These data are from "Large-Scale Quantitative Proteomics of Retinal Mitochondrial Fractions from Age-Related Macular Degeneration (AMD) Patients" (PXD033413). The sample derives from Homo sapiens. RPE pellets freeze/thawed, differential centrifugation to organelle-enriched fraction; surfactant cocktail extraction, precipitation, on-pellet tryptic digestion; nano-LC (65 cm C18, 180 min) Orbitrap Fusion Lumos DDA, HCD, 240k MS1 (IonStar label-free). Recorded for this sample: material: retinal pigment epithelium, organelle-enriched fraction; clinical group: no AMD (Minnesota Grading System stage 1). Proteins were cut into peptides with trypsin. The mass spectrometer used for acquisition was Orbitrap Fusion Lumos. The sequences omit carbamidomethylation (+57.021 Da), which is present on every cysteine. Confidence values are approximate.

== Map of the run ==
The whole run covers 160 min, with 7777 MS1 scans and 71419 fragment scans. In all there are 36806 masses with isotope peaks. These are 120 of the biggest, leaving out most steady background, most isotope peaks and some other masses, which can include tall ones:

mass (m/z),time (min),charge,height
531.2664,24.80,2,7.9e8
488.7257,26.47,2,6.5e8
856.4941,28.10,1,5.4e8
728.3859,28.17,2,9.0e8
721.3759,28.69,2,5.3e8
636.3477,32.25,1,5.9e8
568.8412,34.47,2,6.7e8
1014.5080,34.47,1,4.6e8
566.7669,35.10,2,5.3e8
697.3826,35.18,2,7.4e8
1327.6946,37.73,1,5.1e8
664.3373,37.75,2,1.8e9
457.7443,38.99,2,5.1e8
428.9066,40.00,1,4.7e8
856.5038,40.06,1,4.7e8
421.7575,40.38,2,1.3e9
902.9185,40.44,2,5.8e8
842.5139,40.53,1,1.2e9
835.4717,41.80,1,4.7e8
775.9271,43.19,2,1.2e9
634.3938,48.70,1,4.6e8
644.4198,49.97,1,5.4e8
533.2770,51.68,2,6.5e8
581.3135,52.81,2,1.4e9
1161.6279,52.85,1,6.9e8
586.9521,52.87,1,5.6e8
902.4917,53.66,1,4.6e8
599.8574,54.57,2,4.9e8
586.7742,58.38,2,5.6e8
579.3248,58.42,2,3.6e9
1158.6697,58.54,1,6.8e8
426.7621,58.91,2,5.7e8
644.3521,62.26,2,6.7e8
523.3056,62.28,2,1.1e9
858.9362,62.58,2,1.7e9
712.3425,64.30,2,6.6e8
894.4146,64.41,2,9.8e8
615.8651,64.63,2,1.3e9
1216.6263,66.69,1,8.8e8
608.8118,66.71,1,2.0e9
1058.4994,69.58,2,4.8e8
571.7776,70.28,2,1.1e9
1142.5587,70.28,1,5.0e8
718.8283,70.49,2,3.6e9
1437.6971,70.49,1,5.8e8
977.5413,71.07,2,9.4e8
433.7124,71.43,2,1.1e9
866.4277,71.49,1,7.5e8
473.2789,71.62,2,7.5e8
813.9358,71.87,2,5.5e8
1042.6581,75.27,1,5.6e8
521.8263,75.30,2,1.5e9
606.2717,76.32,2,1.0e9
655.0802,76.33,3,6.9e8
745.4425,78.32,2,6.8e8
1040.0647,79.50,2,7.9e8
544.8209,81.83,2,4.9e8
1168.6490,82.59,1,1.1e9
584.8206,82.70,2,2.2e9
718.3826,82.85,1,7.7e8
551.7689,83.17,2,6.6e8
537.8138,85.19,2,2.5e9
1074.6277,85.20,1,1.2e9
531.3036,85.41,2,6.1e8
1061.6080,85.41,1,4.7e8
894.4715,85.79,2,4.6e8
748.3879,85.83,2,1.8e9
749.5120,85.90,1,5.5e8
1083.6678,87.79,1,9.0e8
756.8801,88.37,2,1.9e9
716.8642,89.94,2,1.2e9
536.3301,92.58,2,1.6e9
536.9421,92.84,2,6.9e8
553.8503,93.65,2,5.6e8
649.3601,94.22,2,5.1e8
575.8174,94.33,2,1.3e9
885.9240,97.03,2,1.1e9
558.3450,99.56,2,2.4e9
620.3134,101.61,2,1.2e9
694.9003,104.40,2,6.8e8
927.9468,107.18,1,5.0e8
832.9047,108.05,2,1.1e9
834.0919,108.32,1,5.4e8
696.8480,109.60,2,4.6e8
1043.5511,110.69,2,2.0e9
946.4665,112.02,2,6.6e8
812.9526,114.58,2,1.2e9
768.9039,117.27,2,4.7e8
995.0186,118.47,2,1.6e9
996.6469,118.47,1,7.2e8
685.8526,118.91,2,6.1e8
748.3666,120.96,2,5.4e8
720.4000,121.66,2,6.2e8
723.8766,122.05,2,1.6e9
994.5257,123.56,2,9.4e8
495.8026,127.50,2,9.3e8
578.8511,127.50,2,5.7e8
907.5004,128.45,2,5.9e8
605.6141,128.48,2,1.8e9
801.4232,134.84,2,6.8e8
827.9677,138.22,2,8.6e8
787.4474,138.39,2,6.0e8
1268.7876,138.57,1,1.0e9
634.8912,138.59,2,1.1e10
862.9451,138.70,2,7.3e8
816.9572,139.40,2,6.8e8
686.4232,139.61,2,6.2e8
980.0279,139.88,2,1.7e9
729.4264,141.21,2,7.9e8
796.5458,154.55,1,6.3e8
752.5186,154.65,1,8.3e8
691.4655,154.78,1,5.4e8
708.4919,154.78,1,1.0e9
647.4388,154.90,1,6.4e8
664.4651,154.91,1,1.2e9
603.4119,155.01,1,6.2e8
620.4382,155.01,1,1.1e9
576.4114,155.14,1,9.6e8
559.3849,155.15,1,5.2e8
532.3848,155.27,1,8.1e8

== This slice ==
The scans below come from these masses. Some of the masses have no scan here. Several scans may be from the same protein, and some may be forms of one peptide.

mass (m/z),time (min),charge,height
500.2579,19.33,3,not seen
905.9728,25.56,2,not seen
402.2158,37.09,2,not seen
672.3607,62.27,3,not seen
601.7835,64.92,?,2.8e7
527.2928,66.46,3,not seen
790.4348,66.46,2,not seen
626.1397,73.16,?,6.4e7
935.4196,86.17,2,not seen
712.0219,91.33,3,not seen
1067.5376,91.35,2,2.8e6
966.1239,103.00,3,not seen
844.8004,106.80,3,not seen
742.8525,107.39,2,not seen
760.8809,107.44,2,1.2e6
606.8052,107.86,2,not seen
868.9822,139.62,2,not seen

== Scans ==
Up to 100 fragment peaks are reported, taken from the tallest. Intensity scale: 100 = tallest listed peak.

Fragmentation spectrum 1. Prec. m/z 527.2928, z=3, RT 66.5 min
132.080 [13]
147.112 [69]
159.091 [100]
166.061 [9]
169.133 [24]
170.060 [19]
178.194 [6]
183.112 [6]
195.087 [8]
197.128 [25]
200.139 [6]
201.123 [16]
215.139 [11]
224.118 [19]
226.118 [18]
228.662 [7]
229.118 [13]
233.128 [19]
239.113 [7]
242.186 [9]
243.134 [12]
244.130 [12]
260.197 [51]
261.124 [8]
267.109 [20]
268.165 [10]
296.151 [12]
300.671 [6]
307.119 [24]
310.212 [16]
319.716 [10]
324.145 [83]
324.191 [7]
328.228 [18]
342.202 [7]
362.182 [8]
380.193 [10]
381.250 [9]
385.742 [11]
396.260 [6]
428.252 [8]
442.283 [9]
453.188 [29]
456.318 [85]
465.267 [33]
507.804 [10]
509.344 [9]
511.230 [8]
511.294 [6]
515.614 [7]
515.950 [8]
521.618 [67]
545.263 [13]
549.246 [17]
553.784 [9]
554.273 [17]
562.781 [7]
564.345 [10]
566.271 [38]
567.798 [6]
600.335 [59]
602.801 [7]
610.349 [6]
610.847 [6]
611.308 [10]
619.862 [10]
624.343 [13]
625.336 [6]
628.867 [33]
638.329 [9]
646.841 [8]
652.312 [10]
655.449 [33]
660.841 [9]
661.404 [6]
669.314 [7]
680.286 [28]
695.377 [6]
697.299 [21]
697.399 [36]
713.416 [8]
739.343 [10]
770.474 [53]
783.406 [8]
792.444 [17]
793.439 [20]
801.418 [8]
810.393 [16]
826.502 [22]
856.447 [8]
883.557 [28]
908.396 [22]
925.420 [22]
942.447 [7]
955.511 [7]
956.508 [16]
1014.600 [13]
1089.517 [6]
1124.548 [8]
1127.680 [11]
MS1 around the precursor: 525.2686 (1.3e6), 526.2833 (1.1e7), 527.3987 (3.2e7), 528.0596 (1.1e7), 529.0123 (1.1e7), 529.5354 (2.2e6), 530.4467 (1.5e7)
Ion assignments: y(1) +K at 147.112, y(2) +L at 260.197, y(4) +PV at 456.318, y(4) 2+ at 228.662, y(6) +KA at 655.449, y(6) 2+ at 328.228, y(7) +D at 770.474, y(7) 2+ at 385.742, y(8) +L at 883.557, y(8) 2+ at 442.283, y(9) +M at 1014.600, y(9) 2+ at 507.804, y(10) +L at 1127.680, y(10) 2+ at 564.345, y(11) 2+ +E at 628.867, y(12) 2+ +H at 697.399, y(12) 3+ at 465.267, b(2) +WH at 324.145, b(3) +E at 453.188, b(4) +L at 566.271, b(6) +ML at 810.393, b(7) +D at 925.420, b(9) +KA at 1124.548, b(9) 2+ at 562.781, b(10) 2+ +P at 611.308, b(11) 2+ +V at 660.841, y(2)-H2O at 242.186, y(6)-NH3 2+ at 319.716, y(11)-H2O 2+ at 619.862, b(9)-NH3 2+ at 554.273, a(2) at 296.151, precursor-NH3 3+ at 521.618, int. PV-CO at 169.133, int. PV at 197.128, int. KA at 200.139, int. EL-CO at 215.139, int. HE-CO at 239.113, int. EL at 243.134, int. DK at 244.130, int. HE at 267.109, int. APV at 268.165, int. PVL at 310.212, int. HEL-H2O at 362.182, int. HEL at 380.193, int. APVL at 381.250, int. KAPV at 396.260, int. LDKA at 428.252, int. HELM at 511.230, imm(W) at 159.091
Call: WHELMLDKAPVLK (prob. 0.99)
From: Acid ceramidase (ASAH1, Q13510)
Another precursor seems to contribute: EVLLPEVGAK (2+, m/z 527.81): b(2) at 229.118, b(3) at 342.202, y(6) at 600.335, y(7) at 713.416, y(8) at 826.502

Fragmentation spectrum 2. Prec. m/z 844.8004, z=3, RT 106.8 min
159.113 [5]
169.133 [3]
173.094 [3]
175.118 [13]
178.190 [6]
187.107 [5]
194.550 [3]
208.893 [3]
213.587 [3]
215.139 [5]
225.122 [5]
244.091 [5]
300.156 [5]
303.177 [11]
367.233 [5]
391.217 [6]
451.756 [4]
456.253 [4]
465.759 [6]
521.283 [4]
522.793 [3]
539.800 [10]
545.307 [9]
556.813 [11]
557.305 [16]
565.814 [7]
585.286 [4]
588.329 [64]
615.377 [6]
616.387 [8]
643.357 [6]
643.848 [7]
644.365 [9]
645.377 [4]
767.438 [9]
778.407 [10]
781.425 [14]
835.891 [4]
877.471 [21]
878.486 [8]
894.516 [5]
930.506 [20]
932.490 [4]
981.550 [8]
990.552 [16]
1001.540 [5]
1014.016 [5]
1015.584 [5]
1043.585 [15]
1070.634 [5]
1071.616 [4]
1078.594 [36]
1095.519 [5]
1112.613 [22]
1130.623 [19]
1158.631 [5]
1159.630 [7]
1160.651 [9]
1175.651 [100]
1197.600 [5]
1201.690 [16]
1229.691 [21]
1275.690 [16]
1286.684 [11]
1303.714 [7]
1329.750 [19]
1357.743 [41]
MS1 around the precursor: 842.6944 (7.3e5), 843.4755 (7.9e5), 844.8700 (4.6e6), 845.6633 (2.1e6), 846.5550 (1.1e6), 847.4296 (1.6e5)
Ion assignments: y(1) +R at 175.118, y(2) +Q at 303.177, y(4) +LE at 545.307, y(5) +V at 644.365, y(6) +H at 781.425, y(6) 2+ at 391.217, y(7) +L at 894.516, y(8) +S at 981.550, y(9) +P at 1078.594, y(9) 2+ at 539.800, y(10) +P at 1175.651, y(10) 2+ at 588.329, y(11) +Q at 1303.714, b(2) +AT at 173.094, b(5) +DLR at 557.305, b(7) +PI at 767.438, b(8) +Y at 930.506, b(8) 2+ at 465.759, b(9) +I at 1043.585, b(10) +S at 1130.623, b(10) 2+ at 565.814, b(11) +V at 1229.691, b(12) +Q at 1357.743, y(10)-NH3 at 1158.631, y(11)-NH3 at 1286.684, y(11)-H2O 2+ at 643.357, y(11)-NH3 2+ at 643.848, b(10)-H2O at 1112.613, b(10)-H2O 2+ at 556.813, a(11) at 1201.690, a(12) at 1329.750, int. SV-CO at 159.113, int. SV at 187.107
Call: ATDLRPIYISVQPPSLHVLEQR (prob. 0.99)
From: Guanylate kinase (GUK1, Q16774)

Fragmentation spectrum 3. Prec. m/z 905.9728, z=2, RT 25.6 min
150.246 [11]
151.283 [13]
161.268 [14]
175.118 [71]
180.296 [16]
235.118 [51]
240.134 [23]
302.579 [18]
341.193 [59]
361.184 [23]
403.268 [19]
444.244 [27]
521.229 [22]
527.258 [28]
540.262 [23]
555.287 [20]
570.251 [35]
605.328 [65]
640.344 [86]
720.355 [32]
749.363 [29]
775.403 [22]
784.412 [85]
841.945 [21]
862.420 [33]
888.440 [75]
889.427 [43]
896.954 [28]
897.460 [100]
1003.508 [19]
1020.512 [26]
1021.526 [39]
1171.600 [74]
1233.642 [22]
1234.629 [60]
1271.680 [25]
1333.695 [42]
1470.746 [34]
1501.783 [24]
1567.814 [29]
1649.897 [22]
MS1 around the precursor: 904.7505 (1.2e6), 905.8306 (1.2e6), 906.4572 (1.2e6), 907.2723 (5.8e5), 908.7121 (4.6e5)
Ion assignments: y(1) +R at 175.118, y(4) +NNH at 540.262, y(10) at 1171.600, y(13) +LAN(+0.98) at 1470.746, y(14) +P at 1567.814, y(14) 2+ at 784.412, b(3) +SRP at 341.193, b(6) +LAN(+0.98) at 640.344, b(12) at 1271.680, precursor-H2O 2+ at 896.954, precursor-NH3 2+ at 897.460, int. HP at 235.118
Call: SRPLAN(+0.98)GHPILNNNHR (prob. 0.55)
From: Ceramide synthase 2 (CERS2, Q96G23), if the peptide is right

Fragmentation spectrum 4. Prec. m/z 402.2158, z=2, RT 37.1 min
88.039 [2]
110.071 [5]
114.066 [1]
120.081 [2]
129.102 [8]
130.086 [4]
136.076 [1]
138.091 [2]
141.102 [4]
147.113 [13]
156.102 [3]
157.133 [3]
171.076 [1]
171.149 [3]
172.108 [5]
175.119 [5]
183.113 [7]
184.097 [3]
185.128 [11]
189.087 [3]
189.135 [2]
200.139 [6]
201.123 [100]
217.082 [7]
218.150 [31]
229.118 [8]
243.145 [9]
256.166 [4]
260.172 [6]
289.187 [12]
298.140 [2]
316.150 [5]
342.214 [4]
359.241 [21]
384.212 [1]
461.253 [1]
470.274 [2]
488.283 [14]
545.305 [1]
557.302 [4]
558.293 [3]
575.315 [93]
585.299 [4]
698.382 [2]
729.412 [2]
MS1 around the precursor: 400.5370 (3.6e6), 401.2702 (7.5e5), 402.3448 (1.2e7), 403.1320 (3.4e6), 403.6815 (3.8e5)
Ion assignments: y(1) +R at 175.119, y(3) +AL at 359.241, y(4) +E at 488.283, y(5) +S at 575.315, b(2) +DL at 229.118, b(3) +S at 316.150, y(3)-NH3 at 342.214, y(4)-H2O at 470.274, y(5)-H2O at 557.302, y(5)-NH3 at 558.293, b(3)-H2O at 298.140, a(1) at 88.039, a(2) at 201.123, int. AL-CO at 157.133, int. AL at 185.128, int. SE-CO at 189.087, int. SE at 217.082
Call: DLSEALR (prob. 0.95)
From: NACHT, LRR and PYD domains-containing protein 6 (NLRP6, P59044)

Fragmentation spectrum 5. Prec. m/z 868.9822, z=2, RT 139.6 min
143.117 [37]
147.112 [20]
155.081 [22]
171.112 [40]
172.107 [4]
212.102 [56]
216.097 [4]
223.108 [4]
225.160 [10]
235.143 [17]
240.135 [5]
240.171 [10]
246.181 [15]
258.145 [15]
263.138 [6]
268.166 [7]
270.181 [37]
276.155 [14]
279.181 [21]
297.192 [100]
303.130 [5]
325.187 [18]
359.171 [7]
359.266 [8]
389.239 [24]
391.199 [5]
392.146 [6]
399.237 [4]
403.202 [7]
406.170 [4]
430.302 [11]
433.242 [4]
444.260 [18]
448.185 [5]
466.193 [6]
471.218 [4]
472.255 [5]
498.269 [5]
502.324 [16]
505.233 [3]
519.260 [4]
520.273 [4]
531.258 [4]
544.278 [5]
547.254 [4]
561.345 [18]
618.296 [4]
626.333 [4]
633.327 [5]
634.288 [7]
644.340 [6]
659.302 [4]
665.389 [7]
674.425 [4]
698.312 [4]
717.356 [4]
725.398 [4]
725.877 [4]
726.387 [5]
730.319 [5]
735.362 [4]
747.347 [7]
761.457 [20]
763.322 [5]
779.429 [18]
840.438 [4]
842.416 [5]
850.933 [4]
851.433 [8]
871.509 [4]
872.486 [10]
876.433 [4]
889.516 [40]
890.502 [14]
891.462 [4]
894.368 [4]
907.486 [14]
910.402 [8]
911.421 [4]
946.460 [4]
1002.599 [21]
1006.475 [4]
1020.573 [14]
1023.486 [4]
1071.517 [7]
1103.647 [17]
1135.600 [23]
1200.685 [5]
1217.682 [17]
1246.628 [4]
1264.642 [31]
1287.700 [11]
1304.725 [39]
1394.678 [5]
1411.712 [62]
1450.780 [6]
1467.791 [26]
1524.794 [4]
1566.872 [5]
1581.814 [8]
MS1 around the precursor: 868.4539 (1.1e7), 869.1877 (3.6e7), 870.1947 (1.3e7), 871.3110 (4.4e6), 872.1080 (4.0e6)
Ion assignments: y(1) +K at 147.112, y(2) +V at 246.181, y(3) +I at 359.266, y(4) +A at 430.302, y(5) +M at 561.345, y(6) +I at 674.425, y(7) +S at 761.457, y(8) +Q at 889.516, y(9) +I at 1002.599, y(10) +T at 1103.647, y(11) +N at 1217.682, y(12) +S at 1304.725, y(13) +Y at 1467.791, b(2) +AV at 171.112, b(3) +V at 270.181, b(4) +Y at 433.242, b(5) +S at 520.273, b(7) +NT at 735.362, y(8)-H2O at 871.509, y(8)-NH3 at 872.486, y(12)-NH3 at 1287.700, y(13)-H2O 2+ at 725.398, y(13)-NH3 2+ at 725.877, b(7)-H2O at 717.356, a(2) at 143.117, int. SNT at 303.130, int. SIMA at 403.202, int. YSNT at 466.193
Call: AVVYSNTIQSIMAIVK (prob. 0.99)
From: Guanine nucleotide-binding protein G(i) subunit alpha-2 (GNAI2, P04899)

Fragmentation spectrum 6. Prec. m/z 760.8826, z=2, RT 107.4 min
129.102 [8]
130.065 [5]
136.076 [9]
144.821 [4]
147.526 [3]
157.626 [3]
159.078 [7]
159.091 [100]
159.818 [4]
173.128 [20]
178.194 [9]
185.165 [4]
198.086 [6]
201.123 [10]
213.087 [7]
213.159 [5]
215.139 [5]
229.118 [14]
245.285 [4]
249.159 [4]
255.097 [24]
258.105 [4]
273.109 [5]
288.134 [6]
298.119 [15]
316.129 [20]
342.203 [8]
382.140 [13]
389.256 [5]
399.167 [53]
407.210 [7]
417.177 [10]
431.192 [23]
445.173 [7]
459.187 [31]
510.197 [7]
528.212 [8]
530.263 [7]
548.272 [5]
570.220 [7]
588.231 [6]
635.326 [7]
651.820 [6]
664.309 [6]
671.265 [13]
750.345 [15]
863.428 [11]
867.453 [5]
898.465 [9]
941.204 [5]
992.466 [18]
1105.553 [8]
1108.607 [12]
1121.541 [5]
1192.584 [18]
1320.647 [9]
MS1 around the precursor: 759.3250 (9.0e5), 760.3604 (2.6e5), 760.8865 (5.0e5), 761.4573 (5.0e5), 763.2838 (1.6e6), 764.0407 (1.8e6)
Ion assignments: y(3) +SMR(+14.02) at 407.210, y(5) +LD at 635.326, y(6) +D at 750.345, y(7) +I at 863.428, y(8) +E at 992.466, y(9) +L at 1105.553, y(10) +S at 1192.584, y(11) +Q at 1320.647, b(2) +TV at 201.123, y(11)-H2O 2+ at 651.820, a(2) at 173.128
Call: TVQSLEIDLDSMR(+14.02) (prob. 0.75); or TVQSLEIDLD(+14.02)SMR (prob. 0.10)
The peaks do not settle the modification site.
From: Keratin, type I cytoskeletal 18 (KRT18, P05783) (or a close relative)

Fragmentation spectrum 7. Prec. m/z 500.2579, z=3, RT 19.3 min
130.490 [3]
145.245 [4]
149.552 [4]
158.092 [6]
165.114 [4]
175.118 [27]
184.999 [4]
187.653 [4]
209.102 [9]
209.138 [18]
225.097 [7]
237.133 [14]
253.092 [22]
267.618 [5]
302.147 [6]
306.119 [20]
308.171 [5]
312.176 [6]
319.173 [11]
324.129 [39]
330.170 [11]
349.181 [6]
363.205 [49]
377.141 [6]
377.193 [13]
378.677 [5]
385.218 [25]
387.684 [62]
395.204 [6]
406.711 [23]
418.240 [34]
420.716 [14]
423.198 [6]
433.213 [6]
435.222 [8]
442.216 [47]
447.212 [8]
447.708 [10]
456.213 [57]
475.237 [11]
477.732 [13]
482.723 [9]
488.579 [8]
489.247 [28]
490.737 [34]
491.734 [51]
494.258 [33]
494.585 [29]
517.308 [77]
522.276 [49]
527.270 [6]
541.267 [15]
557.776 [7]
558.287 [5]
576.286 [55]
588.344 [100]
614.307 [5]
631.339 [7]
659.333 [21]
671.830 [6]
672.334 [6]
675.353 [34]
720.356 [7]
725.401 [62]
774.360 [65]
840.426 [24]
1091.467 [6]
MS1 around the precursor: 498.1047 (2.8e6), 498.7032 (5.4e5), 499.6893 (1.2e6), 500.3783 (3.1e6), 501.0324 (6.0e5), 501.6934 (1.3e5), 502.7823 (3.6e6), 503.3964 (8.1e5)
Ion assignments: y(1) +R at 175.118, y(3) +SG at 319.173, y(4) +V at 418.240, y(5) +V at 517.308, y(6) +A at 588.344, y(7) +H at 725.401, y(7) 2+ at 363.205, y(8) +D at 840.426, y(8) 2+ at 420.716, y(9) 2+ +H at 489.247, y(10) 2+ +H at 557.776, y(12) 2+ +VE at 671.830, b(3) +RVE at 385.218, b(4) +H at 522.276, b(5) +H at 659.333, b(5) 2+ at 330.170, b(6) +D at 774.360, b(6) 2+ at 387.684, b(7) 2+ +H at 456.213, b(8) 2+ +A at 491.734, b(9) 2+ +V at 541.267, y(1)-NH3 at 158.092, y(3)-NH3 at 302.147, b(6)-H2O 2+ at 378.677, b(7)-H2O 2+ at 447.212, b(8)-H2O 2+ at 482.723, a(5) at 631.339, precursor-H2O 3+ at 494.258, precursor-NH3 3+ at 494.585, int. HA at 209.102, int. HD-CO at 225.097, int. HD at 253.092, int. HAV at 308.171, y(12) 2+ isotope at 672.334
Call: RVEHHDHAVVSGR (prob. 0.99)
From: Apoptosis-inducing factor 1, mitochondrial (AIFM1, O95831)
Another precursor seems to contribute: EGHVTYHR (2+, m/z 499.74): y(2) at 312.176, b(3) at 324.129, b(4) at 423.198, y(3) at 475.237, y(4) at 576.286, y(5) at 675.353

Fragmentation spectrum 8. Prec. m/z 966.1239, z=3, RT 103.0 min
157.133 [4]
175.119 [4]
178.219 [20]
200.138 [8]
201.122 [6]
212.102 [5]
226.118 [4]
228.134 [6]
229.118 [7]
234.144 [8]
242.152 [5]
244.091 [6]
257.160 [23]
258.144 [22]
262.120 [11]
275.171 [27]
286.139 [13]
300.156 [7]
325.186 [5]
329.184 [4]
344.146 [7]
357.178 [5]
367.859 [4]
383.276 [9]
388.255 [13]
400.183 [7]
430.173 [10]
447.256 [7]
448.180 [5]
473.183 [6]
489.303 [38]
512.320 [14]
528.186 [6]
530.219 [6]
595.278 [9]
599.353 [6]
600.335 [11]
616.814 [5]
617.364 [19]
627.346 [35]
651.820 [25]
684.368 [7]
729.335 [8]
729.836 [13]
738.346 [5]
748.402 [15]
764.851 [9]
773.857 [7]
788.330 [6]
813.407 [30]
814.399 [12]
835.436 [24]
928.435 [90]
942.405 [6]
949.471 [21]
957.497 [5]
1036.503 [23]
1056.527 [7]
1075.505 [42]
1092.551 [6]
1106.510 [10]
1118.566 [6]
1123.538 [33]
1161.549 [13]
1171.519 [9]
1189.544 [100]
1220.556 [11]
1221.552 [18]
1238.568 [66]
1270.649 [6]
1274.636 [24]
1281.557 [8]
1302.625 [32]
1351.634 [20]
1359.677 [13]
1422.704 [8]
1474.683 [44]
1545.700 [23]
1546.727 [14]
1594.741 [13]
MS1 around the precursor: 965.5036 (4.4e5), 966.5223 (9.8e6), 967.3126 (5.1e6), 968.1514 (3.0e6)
Ion assignments: y(2) +QK at 275.171, y(3) +I at 388.255, y(4) +T at 489.303, y(5) +Q at 617.364, y(6) +M at 748.402, y(7) +S at 835.436, y(8) +N at 949.471, y(9) +S at 1036.503, y(10) +S at 1123.538, y(11) +D at 1238.568, y(13) +AL at 1422.704, y(15) +GD at 1594.741, b(3) +RLL at 383.276, b(4) +E at 512.320, b(5) +D at 627.346, b(6) +G at 684.368, b(7) +E at 813.407, b(8) +D at 928.435, b(9) +F at 1075.505, b(10) +N at 1189.544, b(10) 2+ at 595.278, b(11) +L at 1302.625, b(11) 2+ at 651.820, b(13) +GD at 1474.683, b(14) +A at 1545.700, y(2)-H2O at 257.160, y(2)-NH3 at 258.144, y(5)-H2O at 599.353, y(5)-NH3 at 600.335, y(10)-NH3 at 1106.510, y(11)-H2O at 1220.556, y(11)-NH3 at 1221.552, b(13)-NH3 2+ at 729.335, b(14)-NH3 2+ at 764.851, a(10) at 1161.549, a(11) at 1274.636, int. NL-CO at 200.138, int. LD-CO at 201.122, int. NL at 228.134, int. LD at 229.118, int. IQ at 242.152, int. GDA at 244.091, int. FN at 262.120, int. LGD at 286.139, int. DAL at 300.156, int. LGDA at 357.178, int. NLGD at 400.183, b(13)-NH3 2+ isotope at 729.836
Call: RLLEDGEDFNLGDALDSSNSMQTIQK (prob. 0.99)
From: Keratin, type I cytoskeletal 18 (KRT18, P05783) (or a close relative)

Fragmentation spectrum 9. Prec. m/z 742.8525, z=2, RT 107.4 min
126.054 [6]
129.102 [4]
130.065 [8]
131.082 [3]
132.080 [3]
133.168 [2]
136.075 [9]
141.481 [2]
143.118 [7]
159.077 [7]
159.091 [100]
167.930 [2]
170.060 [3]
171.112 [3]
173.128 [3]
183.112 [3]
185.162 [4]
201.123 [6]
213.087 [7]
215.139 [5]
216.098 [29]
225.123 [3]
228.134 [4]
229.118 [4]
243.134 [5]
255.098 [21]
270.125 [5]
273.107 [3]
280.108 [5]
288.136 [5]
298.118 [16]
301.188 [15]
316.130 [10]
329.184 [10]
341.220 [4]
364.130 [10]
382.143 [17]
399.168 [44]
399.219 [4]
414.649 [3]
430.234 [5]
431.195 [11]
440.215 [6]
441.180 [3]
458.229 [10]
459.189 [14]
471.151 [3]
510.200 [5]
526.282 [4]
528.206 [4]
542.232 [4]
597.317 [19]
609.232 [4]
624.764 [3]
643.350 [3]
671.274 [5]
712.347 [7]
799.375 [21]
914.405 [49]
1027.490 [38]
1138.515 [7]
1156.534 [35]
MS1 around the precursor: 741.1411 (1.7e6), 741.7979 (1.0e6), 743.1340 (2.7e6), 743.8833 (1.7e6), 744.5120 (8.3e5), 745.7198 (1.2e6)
Ion assignments: y(5) at 597.317, y(6) +D at 712.347, y(7) +S at 799.375, y(8) +D at 914.405, y(9) +I at 1027.490, y(10) +E at 1156.534, b(2) +TG at 159.077, b(3) +G at 216.098, b(4) +L at 329.184, b(5) +E at 458.229, y(10)-H2O at 1138.515, b(5)-H2O at 440.215, a(2) at 131.082, a(4) at 301.188, a(5) at 430.234, int. GGL at 228.134
Call: TGGLEIDSDFGGFR(+14.02) (prob. 0.80)
From: Apoptosis-inducing factor 1, mitochondrial (AIFM1, O95831), if the peptide is right

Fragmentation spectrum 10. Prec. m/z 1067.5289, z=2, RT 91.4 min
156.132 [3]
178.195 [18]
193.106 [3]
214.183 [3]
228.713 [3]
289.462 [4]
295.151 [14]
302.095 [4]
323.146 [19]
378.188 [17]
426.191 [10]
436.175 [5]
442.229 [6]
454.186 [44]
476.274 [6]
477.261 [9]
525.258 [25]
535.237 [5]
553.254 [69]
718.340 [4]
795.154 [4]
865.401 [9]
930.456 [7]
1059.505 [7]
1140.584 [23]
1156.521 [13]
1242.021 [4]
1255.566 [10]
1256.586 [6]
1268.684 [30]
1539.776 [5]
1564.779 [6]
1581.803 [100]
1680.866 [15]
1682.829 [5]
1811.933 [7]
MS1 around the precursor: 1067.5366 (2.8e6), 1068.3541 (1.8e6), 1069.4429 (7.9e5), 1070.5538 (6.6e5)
Ion assignments: y(8) at 930.456, y(10) +PL at 1140.584, y(11) +K at 1268.684, y(14) +PTD at 1581.803, y(15) +V at 1680.866, y(16) +M at 1811.933, b(4) at 323.146, b(5) +M at 454.186, b(6) +V at 553.254, y(14)-NH3 at 1564.779, b(5)-H2O at 436.175, b(6)-H2O at 535.237, a(4) at 295.151, a(5) at 426.191, a(6) at 525.258, int. PTDK at 442.229
Call: GAGHMVPTDKPLAAFTMFSR (prob. 0.90)
From: Lysosomal protective protein (CTSA, P10619)

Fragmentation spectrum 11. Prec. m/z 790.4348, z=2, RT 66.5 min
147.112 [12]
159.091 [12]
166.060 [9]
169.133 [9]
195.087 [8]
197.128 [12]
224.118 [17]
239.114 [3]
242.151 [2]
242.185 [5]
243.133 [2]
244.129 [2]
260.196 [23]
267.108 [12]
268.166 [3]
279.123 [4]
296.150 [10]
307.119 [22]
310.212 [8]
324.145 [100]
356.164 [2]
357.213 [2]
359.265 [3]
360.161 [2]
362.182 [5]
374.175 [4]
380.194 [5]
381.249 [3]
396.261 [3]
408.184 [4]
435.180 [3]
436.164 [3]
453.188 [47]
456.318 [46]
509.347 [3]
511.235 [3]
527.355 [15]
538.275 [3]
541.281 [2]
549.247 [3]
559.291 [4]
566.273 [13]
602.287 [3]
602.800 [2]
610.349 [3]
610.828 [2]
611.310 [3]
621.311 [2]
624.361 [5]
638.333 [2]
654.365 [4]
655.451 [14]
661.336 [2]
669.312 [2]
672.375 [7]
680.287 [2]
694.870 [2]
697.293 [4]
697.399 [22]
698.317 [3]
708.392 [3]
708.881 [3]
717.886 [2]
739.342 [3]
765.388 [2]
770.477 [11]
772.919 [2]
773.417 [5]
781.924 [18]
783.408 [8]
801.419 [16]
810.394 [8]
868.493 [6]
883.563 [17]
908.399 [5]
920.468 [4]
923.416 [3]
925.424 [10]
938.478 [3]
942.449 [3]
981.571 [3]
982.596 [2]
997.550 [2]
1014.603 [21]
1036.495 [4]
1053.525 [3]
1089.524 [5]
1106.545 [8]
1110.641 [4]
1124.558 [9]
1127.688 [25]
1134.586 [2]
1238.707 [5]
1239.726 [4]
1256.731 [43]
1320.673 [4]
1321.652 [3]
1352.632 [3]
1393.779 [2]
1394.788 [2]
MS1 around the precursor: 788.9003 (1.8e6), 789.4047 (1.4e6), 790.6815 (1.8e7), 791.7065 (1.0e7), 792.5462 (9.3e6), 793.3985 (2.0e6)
The same neutral mass as scan 1, at another charge and at about the same time. The peaks in common include that scan's y(2), y(4), y(6), y(7), y(8), y(9), y(10) and y(12) 2+.
Ion assignments: y(1) +K at 147.112, y(2) +L at 260.196, y(3) +V at 359.265, y(4) +P at 456.318, y(5) +A at 527.355, y(6) +K at 655.451, y(7) +D at 770.477, y(8) +L at 883.563, y(9) +M at 1014.603, y(10) +L at 1127.688, y(11) +E at 1256.731, y(12) +H at 1393.779, y(12) 2+ at 697.399, b(2) +WH at 324.145, b(3) +E at 453.188, b(4) +L at 566.273, b(6) +ML at 810.394, b(7) +D at 925.424, b(8) +K at 1053.525, b(9) +A at 1124.558, b(10) 2+ +P at 611.310, b(11) +V at 1320.673, y(2)-H2O at 242.185, b(3)-H2O at 435.180, b(8)-NH3 at 1036.495, b(9)-H2O at 1106.545, b(10)-NH3 2+ at 602.800, a(2) at 296.150, a(4) at 538.275, precursor-NH3 2+ at 781.924, int. PV-CO at 169.133, int. PV at 197.128, int. HE-CO at 239.114, int. EL at 243.133, int. DK at 244.129, int. HE at 267.108, int. APV at 268.166, int. PVL at 310.212, int. ELM-H2O at 356.164, int. LDK at 357.213, int. MLD at 360.161, int. HEL-H2O at 362.182, int. ELM at 374.175, int. HEL at 380.194, int. APVL at 381.249, int. KAPV at 396.261, int. HELM at 511.235, imm(W) at 159.091, y(12) isotope at 1394.788
Call: WHELMLDKAPVLK (prob. 0.99)
From: Acid ceramidase (ASAH1, Q13510)

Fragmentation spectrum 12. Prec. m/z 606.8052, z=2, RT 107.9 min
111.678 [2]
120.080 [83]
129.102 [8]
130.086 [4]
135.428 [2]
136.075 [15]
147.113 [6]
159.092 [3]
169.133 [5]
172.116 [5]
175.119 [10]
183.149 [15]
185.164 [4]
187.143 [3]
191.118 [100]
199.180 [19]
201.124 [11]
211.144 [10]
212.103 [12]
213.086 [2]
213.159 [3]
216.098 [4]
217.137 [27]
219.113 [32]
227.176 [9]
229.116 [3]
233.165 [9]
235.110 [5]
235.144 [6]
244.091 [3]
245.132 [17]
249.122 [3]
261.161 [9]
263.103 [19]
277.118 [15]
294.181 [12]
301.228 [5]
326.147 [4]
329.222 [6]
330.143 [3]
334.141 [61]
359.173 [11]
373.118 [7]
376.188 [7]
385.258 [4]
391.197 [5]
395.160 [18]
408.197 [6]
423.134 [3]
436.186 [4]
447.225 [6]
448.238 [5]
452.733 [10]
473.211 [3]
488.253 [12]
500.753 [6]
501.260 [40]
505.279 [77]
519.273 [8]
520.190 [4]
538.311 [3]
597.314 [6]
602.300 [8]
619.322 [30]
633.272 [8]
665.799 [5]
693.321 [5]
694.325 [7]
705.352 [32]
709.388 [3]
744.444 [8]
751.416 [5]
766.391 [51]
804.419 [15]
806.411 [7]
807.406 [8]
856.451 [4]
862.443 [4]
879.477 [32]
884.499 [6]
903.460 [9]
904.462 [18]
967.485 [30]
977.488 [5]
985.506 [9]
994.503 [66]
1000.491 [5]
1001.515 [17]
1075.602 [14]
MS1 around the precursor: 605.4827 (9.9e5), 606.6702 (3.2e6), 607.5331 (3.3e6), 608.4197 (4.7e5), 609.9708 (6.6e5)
Ion assignments: y(1) +K at 147.113, y(2) +F at 294.181, y(4) +PN at 505.279, y(5) +N at 619.322, y(6) +F at 766.391, y(7) +L at 879.477, y(8) +D at 994.503, b(2) +AF at 219.113, b(3) +D at 334.141, b(4) +L at 447.225, y(1)-H2O at 129.102, y(1)-NH3 at 130.086, y(3)-NH3 at 391.197, y(4)-NH3 at 488.253, y(5)-NH3 at 602.300, y(7)-NH3 at 862.443, a(2) at 191.118, int. NP at 212.103, int. LF-CO at 233.165, int. FD-CO at 235.110, int. LF at 261.161, int. FD at 263.103, int. NPN at 326.147, int. FNP at 359.173, int. FDL at 376.188, imm(F) at 120.080
Call: AFDLFNPNFK (prob. 0.99)
From: Small ribosomal subunit protein mS23 (MRPS23, Q9Y3D9)
Another precursor seems to contribute: MLYVWALCR (2+, m/z 606.31): y(1) at 175.119, b(2) at 245.132, b(3) at 408.197, y(3) at 448.238, y(4) at 519.273, y(5) at 705.352, y(6) at 804.419, y(7) at 967.485

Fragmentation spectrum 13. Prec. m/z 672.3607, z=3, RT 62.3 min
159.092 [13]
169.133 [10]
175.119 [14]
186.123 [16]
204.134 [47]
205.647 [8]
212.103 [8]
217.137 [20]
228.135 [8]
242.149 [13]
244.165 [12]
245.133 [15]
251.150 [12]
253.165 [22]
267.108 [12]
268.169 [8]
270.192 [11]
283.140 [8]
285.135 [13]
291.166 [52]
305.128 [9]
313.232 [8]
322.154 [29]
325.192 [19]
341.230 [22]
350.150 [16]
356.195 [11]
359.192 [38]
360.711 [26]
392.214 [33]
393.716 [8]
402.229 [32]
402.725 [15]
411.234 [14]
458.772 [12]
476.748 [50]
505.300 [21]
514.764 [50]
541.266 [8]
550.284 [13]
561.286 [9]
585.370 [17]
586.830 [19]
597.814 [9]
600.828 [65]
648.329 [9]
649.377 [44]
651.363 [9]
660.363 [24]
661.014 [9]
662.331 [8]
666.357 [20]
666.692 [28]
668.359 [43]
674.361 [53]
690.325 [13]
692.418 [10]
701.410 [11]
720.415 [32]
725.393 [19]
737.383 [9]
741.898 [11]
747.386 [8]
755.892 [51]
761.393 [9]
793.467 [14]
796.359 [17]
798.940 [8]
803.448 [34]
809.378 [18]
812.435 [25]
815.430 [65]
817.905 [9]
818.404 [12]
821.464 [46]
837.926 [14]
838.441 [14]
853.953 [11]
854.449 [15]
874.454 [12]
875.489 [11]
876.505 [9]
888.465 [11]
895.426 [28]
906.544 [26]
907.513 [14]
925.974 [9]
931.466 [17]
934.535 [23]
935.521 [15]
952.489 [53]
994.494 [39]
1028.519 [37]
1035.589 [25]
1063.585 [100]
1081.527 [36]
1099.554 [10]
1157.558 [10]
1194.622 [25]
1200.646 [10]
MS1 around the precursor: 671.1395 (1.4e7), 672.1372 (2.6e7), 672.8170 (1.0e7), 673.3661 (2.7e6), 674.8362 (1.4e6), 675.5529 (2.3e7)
Ion assignments: y(2) +GK at 204.134, y(3) +S at 291.166, y(4) +T at 392.214, y(5) +L at 505.300, y(6) +Y at 668.359, y(7) +F at 815.430, y(8) +H at 952.489, y(8) 2+ at 476.748, y(9) +E at 1081.527, y(9) 2+ at 541.266, y(10) +L at 1194.622, y(10) 2+ at 597.814, y(11) 2+ +T at 648.329, y(15) 2+ at 837.926, b(2) +LR at 270.192, b(3) +A at 341.230, b(5) 2+ +PP at 268.169, b(6) +N at 649.377, b(6) 2+ at 325.192, b(7) +A at 720.415, b(7) 2+ at 360.711, b(8) +T at 821.464, b(8) 2+ at 411.234, b(10) +LE at 1063.585, b(11) +H at 1200.646, b(11) 2+ at 600.828, b(12) 2+ +F at 674.361, b(13) 2+ +Y at 755.892, b(14) 2+ +L at 812.435, y(2)-H2O at 186.123, b(2)-NH3 at 253.165, b(8)-H2O at 803.448, b(8)-H2O 2+ at 402.229, b(8)-NH3 2+ at 402.725, b(9)-H2O 2+ at 458.772, b(13)-NH3 2+ at 747.386, b(15)-H2O 2+ at 853.953, b(15)-NH3 2+ at 854.449, b(17)-H2O 2+ at 925.974, a(3) at 313.232, a(7) at 692.418, a(8) at 793.467, a(10) at 1035.589, precursor-H2O 3+ at 666.357, precursor-NH3 3+ at 666.692, int. PN at 212.103, int. EH at 267.108, int. PNA at 283.140, int. HF at 285.135, int. LTSG at 359.192, int. HFYL at 561.286
Call: LRAPPNATLEHFYLTSGK (prob. 0.99)
From: Ceramide synthase 2 (CERS2, Q96G23)

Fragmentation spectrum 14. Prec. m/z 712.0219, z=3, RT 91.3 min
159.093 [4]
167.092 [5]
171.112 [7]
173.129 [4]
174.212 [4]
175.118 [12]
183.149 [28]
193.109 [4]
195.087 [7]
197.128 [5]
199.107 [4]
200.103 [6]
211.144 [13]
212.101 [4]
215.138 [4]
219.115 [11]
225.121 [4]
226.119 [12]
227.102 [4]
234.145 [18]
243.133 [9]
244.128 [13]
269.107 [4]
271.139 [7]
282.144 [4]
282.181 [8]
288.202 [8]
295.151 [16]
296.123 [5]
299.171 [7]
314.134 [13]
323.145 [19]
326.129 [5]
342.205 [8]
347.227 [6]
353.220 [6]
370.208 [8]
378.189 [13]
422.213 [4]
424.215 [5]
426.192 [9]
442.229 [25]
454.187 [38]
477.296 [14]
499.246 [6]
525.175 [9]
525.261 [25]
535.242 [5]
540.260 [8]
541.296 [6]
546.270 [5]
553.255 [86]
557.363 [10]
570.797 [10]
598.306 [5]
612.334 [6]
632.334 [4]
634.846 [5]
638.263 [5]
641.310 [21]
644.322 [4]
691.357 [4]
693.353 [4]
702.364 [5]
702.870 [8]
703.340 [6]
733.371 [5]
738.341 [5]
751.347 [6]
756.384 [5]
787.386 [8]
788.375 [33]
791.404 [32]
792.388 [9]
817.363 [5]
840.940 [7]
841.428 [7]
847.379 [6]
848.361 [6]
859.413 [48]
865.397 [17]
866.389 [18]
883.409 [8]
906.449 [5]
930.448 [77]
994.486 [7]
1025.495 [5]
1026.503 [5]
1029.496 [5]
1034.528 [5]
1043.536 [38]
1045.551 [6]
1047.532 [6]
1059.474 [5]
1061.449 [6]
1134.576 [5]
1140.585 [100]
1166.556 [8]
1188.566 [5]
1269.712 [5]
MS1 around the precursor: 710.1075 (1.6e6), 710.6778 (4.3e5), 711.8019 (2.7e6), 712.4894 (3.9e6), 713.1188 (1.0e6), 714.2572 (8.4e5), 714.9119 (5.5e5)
The same neutral mass as scan 10, at another charge and at about the same time. Recurring here: that scan's b(4), b(5), b(6), y(8) and y(10).
Ion assignments: y(1) +R at 175.118, y(4) +MFS at 540.260, y(5) +T at 641.310, y(6) +F at 788.375, y(7) +A at 859.413, y(8) +A at 930.448, y(9) +L at 1043.536, y(10) +P at 1140.585, y(10) 2+ at 570.797, y(11) 2+ +K at 634.846, y(14) 2+ +PTD at 791.404, y(15) 2+ +V at 840.940, y(16) 2+ +M at 906.449, b(4) at 323.145, b(5) +M at 454.187, b(6) +V at 553.255, b(8) +PT at 751.347, b(9) +D at 866.389, b(10) +K at 994.486, b(11) 2+ +P at 546.270, y(9)-NH3 at 1026.503, b(6)-H2O at 535.242, b(9)-H2O at 848.361, a(4) at 295.151, a(5) at 426.192, a(6) at 525.261, int. GH-CO at 167.092, int. PT-CO at 171.112, int. PL-CO at 183.149, int. GH at 195.087, int. VP at 197.128, int. PT at 199.107, int. PL at 211.144, int. AF at 219.115, int. DK at 244.128, int. HM at 269.107, int. PLA at 282.181, int. PTD-H2O at 296.123, int. PTD at 314.134, int. GHM at 326.129, int. PLAA at 353.220, int. PTDK at 442.229
Call: GAGHMVPTDKPLAAFTMFSR (prob. 0.99)
From: Lysosomal protective protein (CTSA, P10619)

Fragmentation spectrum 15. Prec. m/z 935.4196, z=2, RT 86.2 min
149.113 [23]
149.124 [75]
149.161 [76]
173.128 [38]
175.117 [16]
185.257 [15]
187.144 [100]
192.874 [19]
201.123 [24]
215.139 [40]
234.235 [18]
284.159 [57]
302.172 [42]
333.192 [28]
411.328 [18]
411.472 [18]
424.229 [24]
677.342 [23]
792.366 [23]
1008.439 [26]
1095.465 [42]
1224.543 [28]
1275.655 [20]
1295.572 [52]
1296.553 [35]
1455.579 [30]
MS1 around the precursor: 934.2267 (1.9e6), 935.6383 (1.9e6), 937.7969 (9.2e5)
Ion assignments: y(2) +WK at 333.192, y(5) +CLA at 677.342, y(6) +D at 792.366, y(8) +TD at 1008.439, y(9) +S at 1095.465, y(10) +E at 1224.543, y(11) +A at 1295.572, y(12) +C at 1455.579, b(2) +TI at 215.139, b(3) +S at 302.172, b(3)-H2O at 284.159, a(2) at 187.144, int. IS-CO at 173.128, int. IS at 201.123
Call: TISLCAESTDDCLAWK (prob. 0.99)
From: Pleckstrin homology domain-containing family B member 2 (PLEKHB2, Q96CS7)

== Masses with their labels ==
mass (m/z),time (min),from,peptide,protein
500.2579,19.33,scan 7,RVEHHDHAVVSGR,AIFM1
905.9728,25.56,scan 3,SRPLAN(+0.98)GHPILNNNHR (uncertain),"CERS2, if the peptide is right"
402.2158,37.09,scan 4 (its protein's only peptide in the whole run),DLSEALR,NLRP6 (rests on one peptide)
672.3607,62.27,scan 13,LRAPPNATLEHFYLTSGK,CERS2
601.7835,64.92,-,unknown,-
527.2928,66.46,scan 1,WHELMLDKAPVLK,ASAH1
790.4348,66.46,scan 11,WHELMLDKAPVLK,ASAH1
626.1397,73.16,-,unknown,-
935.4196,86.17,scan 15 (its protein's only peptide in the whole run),TISLCAESTDDCLAWK,PLEKHB2 (rests on one peptide)
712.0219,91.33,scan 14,GAGHMVPTDKPLAAFTMFSR,CTSA
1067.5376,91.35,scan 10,GAGHMVPTDKPLAAFTMFSR,CTSA
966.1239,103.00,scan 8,RLLEDGEDFNLGDALDSSNSMQTIQK,KRT18 (or a close relative)
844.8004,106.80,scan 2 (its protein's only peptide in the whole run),ATDLRPIYISVQPPSLHVLEQR,GUK1 (rests on one peptide)
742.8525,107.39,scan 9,TGGLEIDSDFGGFR(+14.02) (uncertain),"AIFM1, if the peptide is right"
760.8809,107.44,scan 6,TVQSLEIDLDSMR(+14.02) (site uncertain),KRT18 (or a close relative)
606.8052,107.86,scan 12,AFDLFNPNFK,MRPS23
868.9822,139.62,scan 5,AVVYSNTIQSIMAIVK,GNAI2

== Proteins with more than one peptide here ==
- Scans 6 and 8: 2 peptides of Keratin, type I cytoskeletal 18 (KRT18, P05783). These scans cover residues 302-314 and 382-407 of its 430 residues.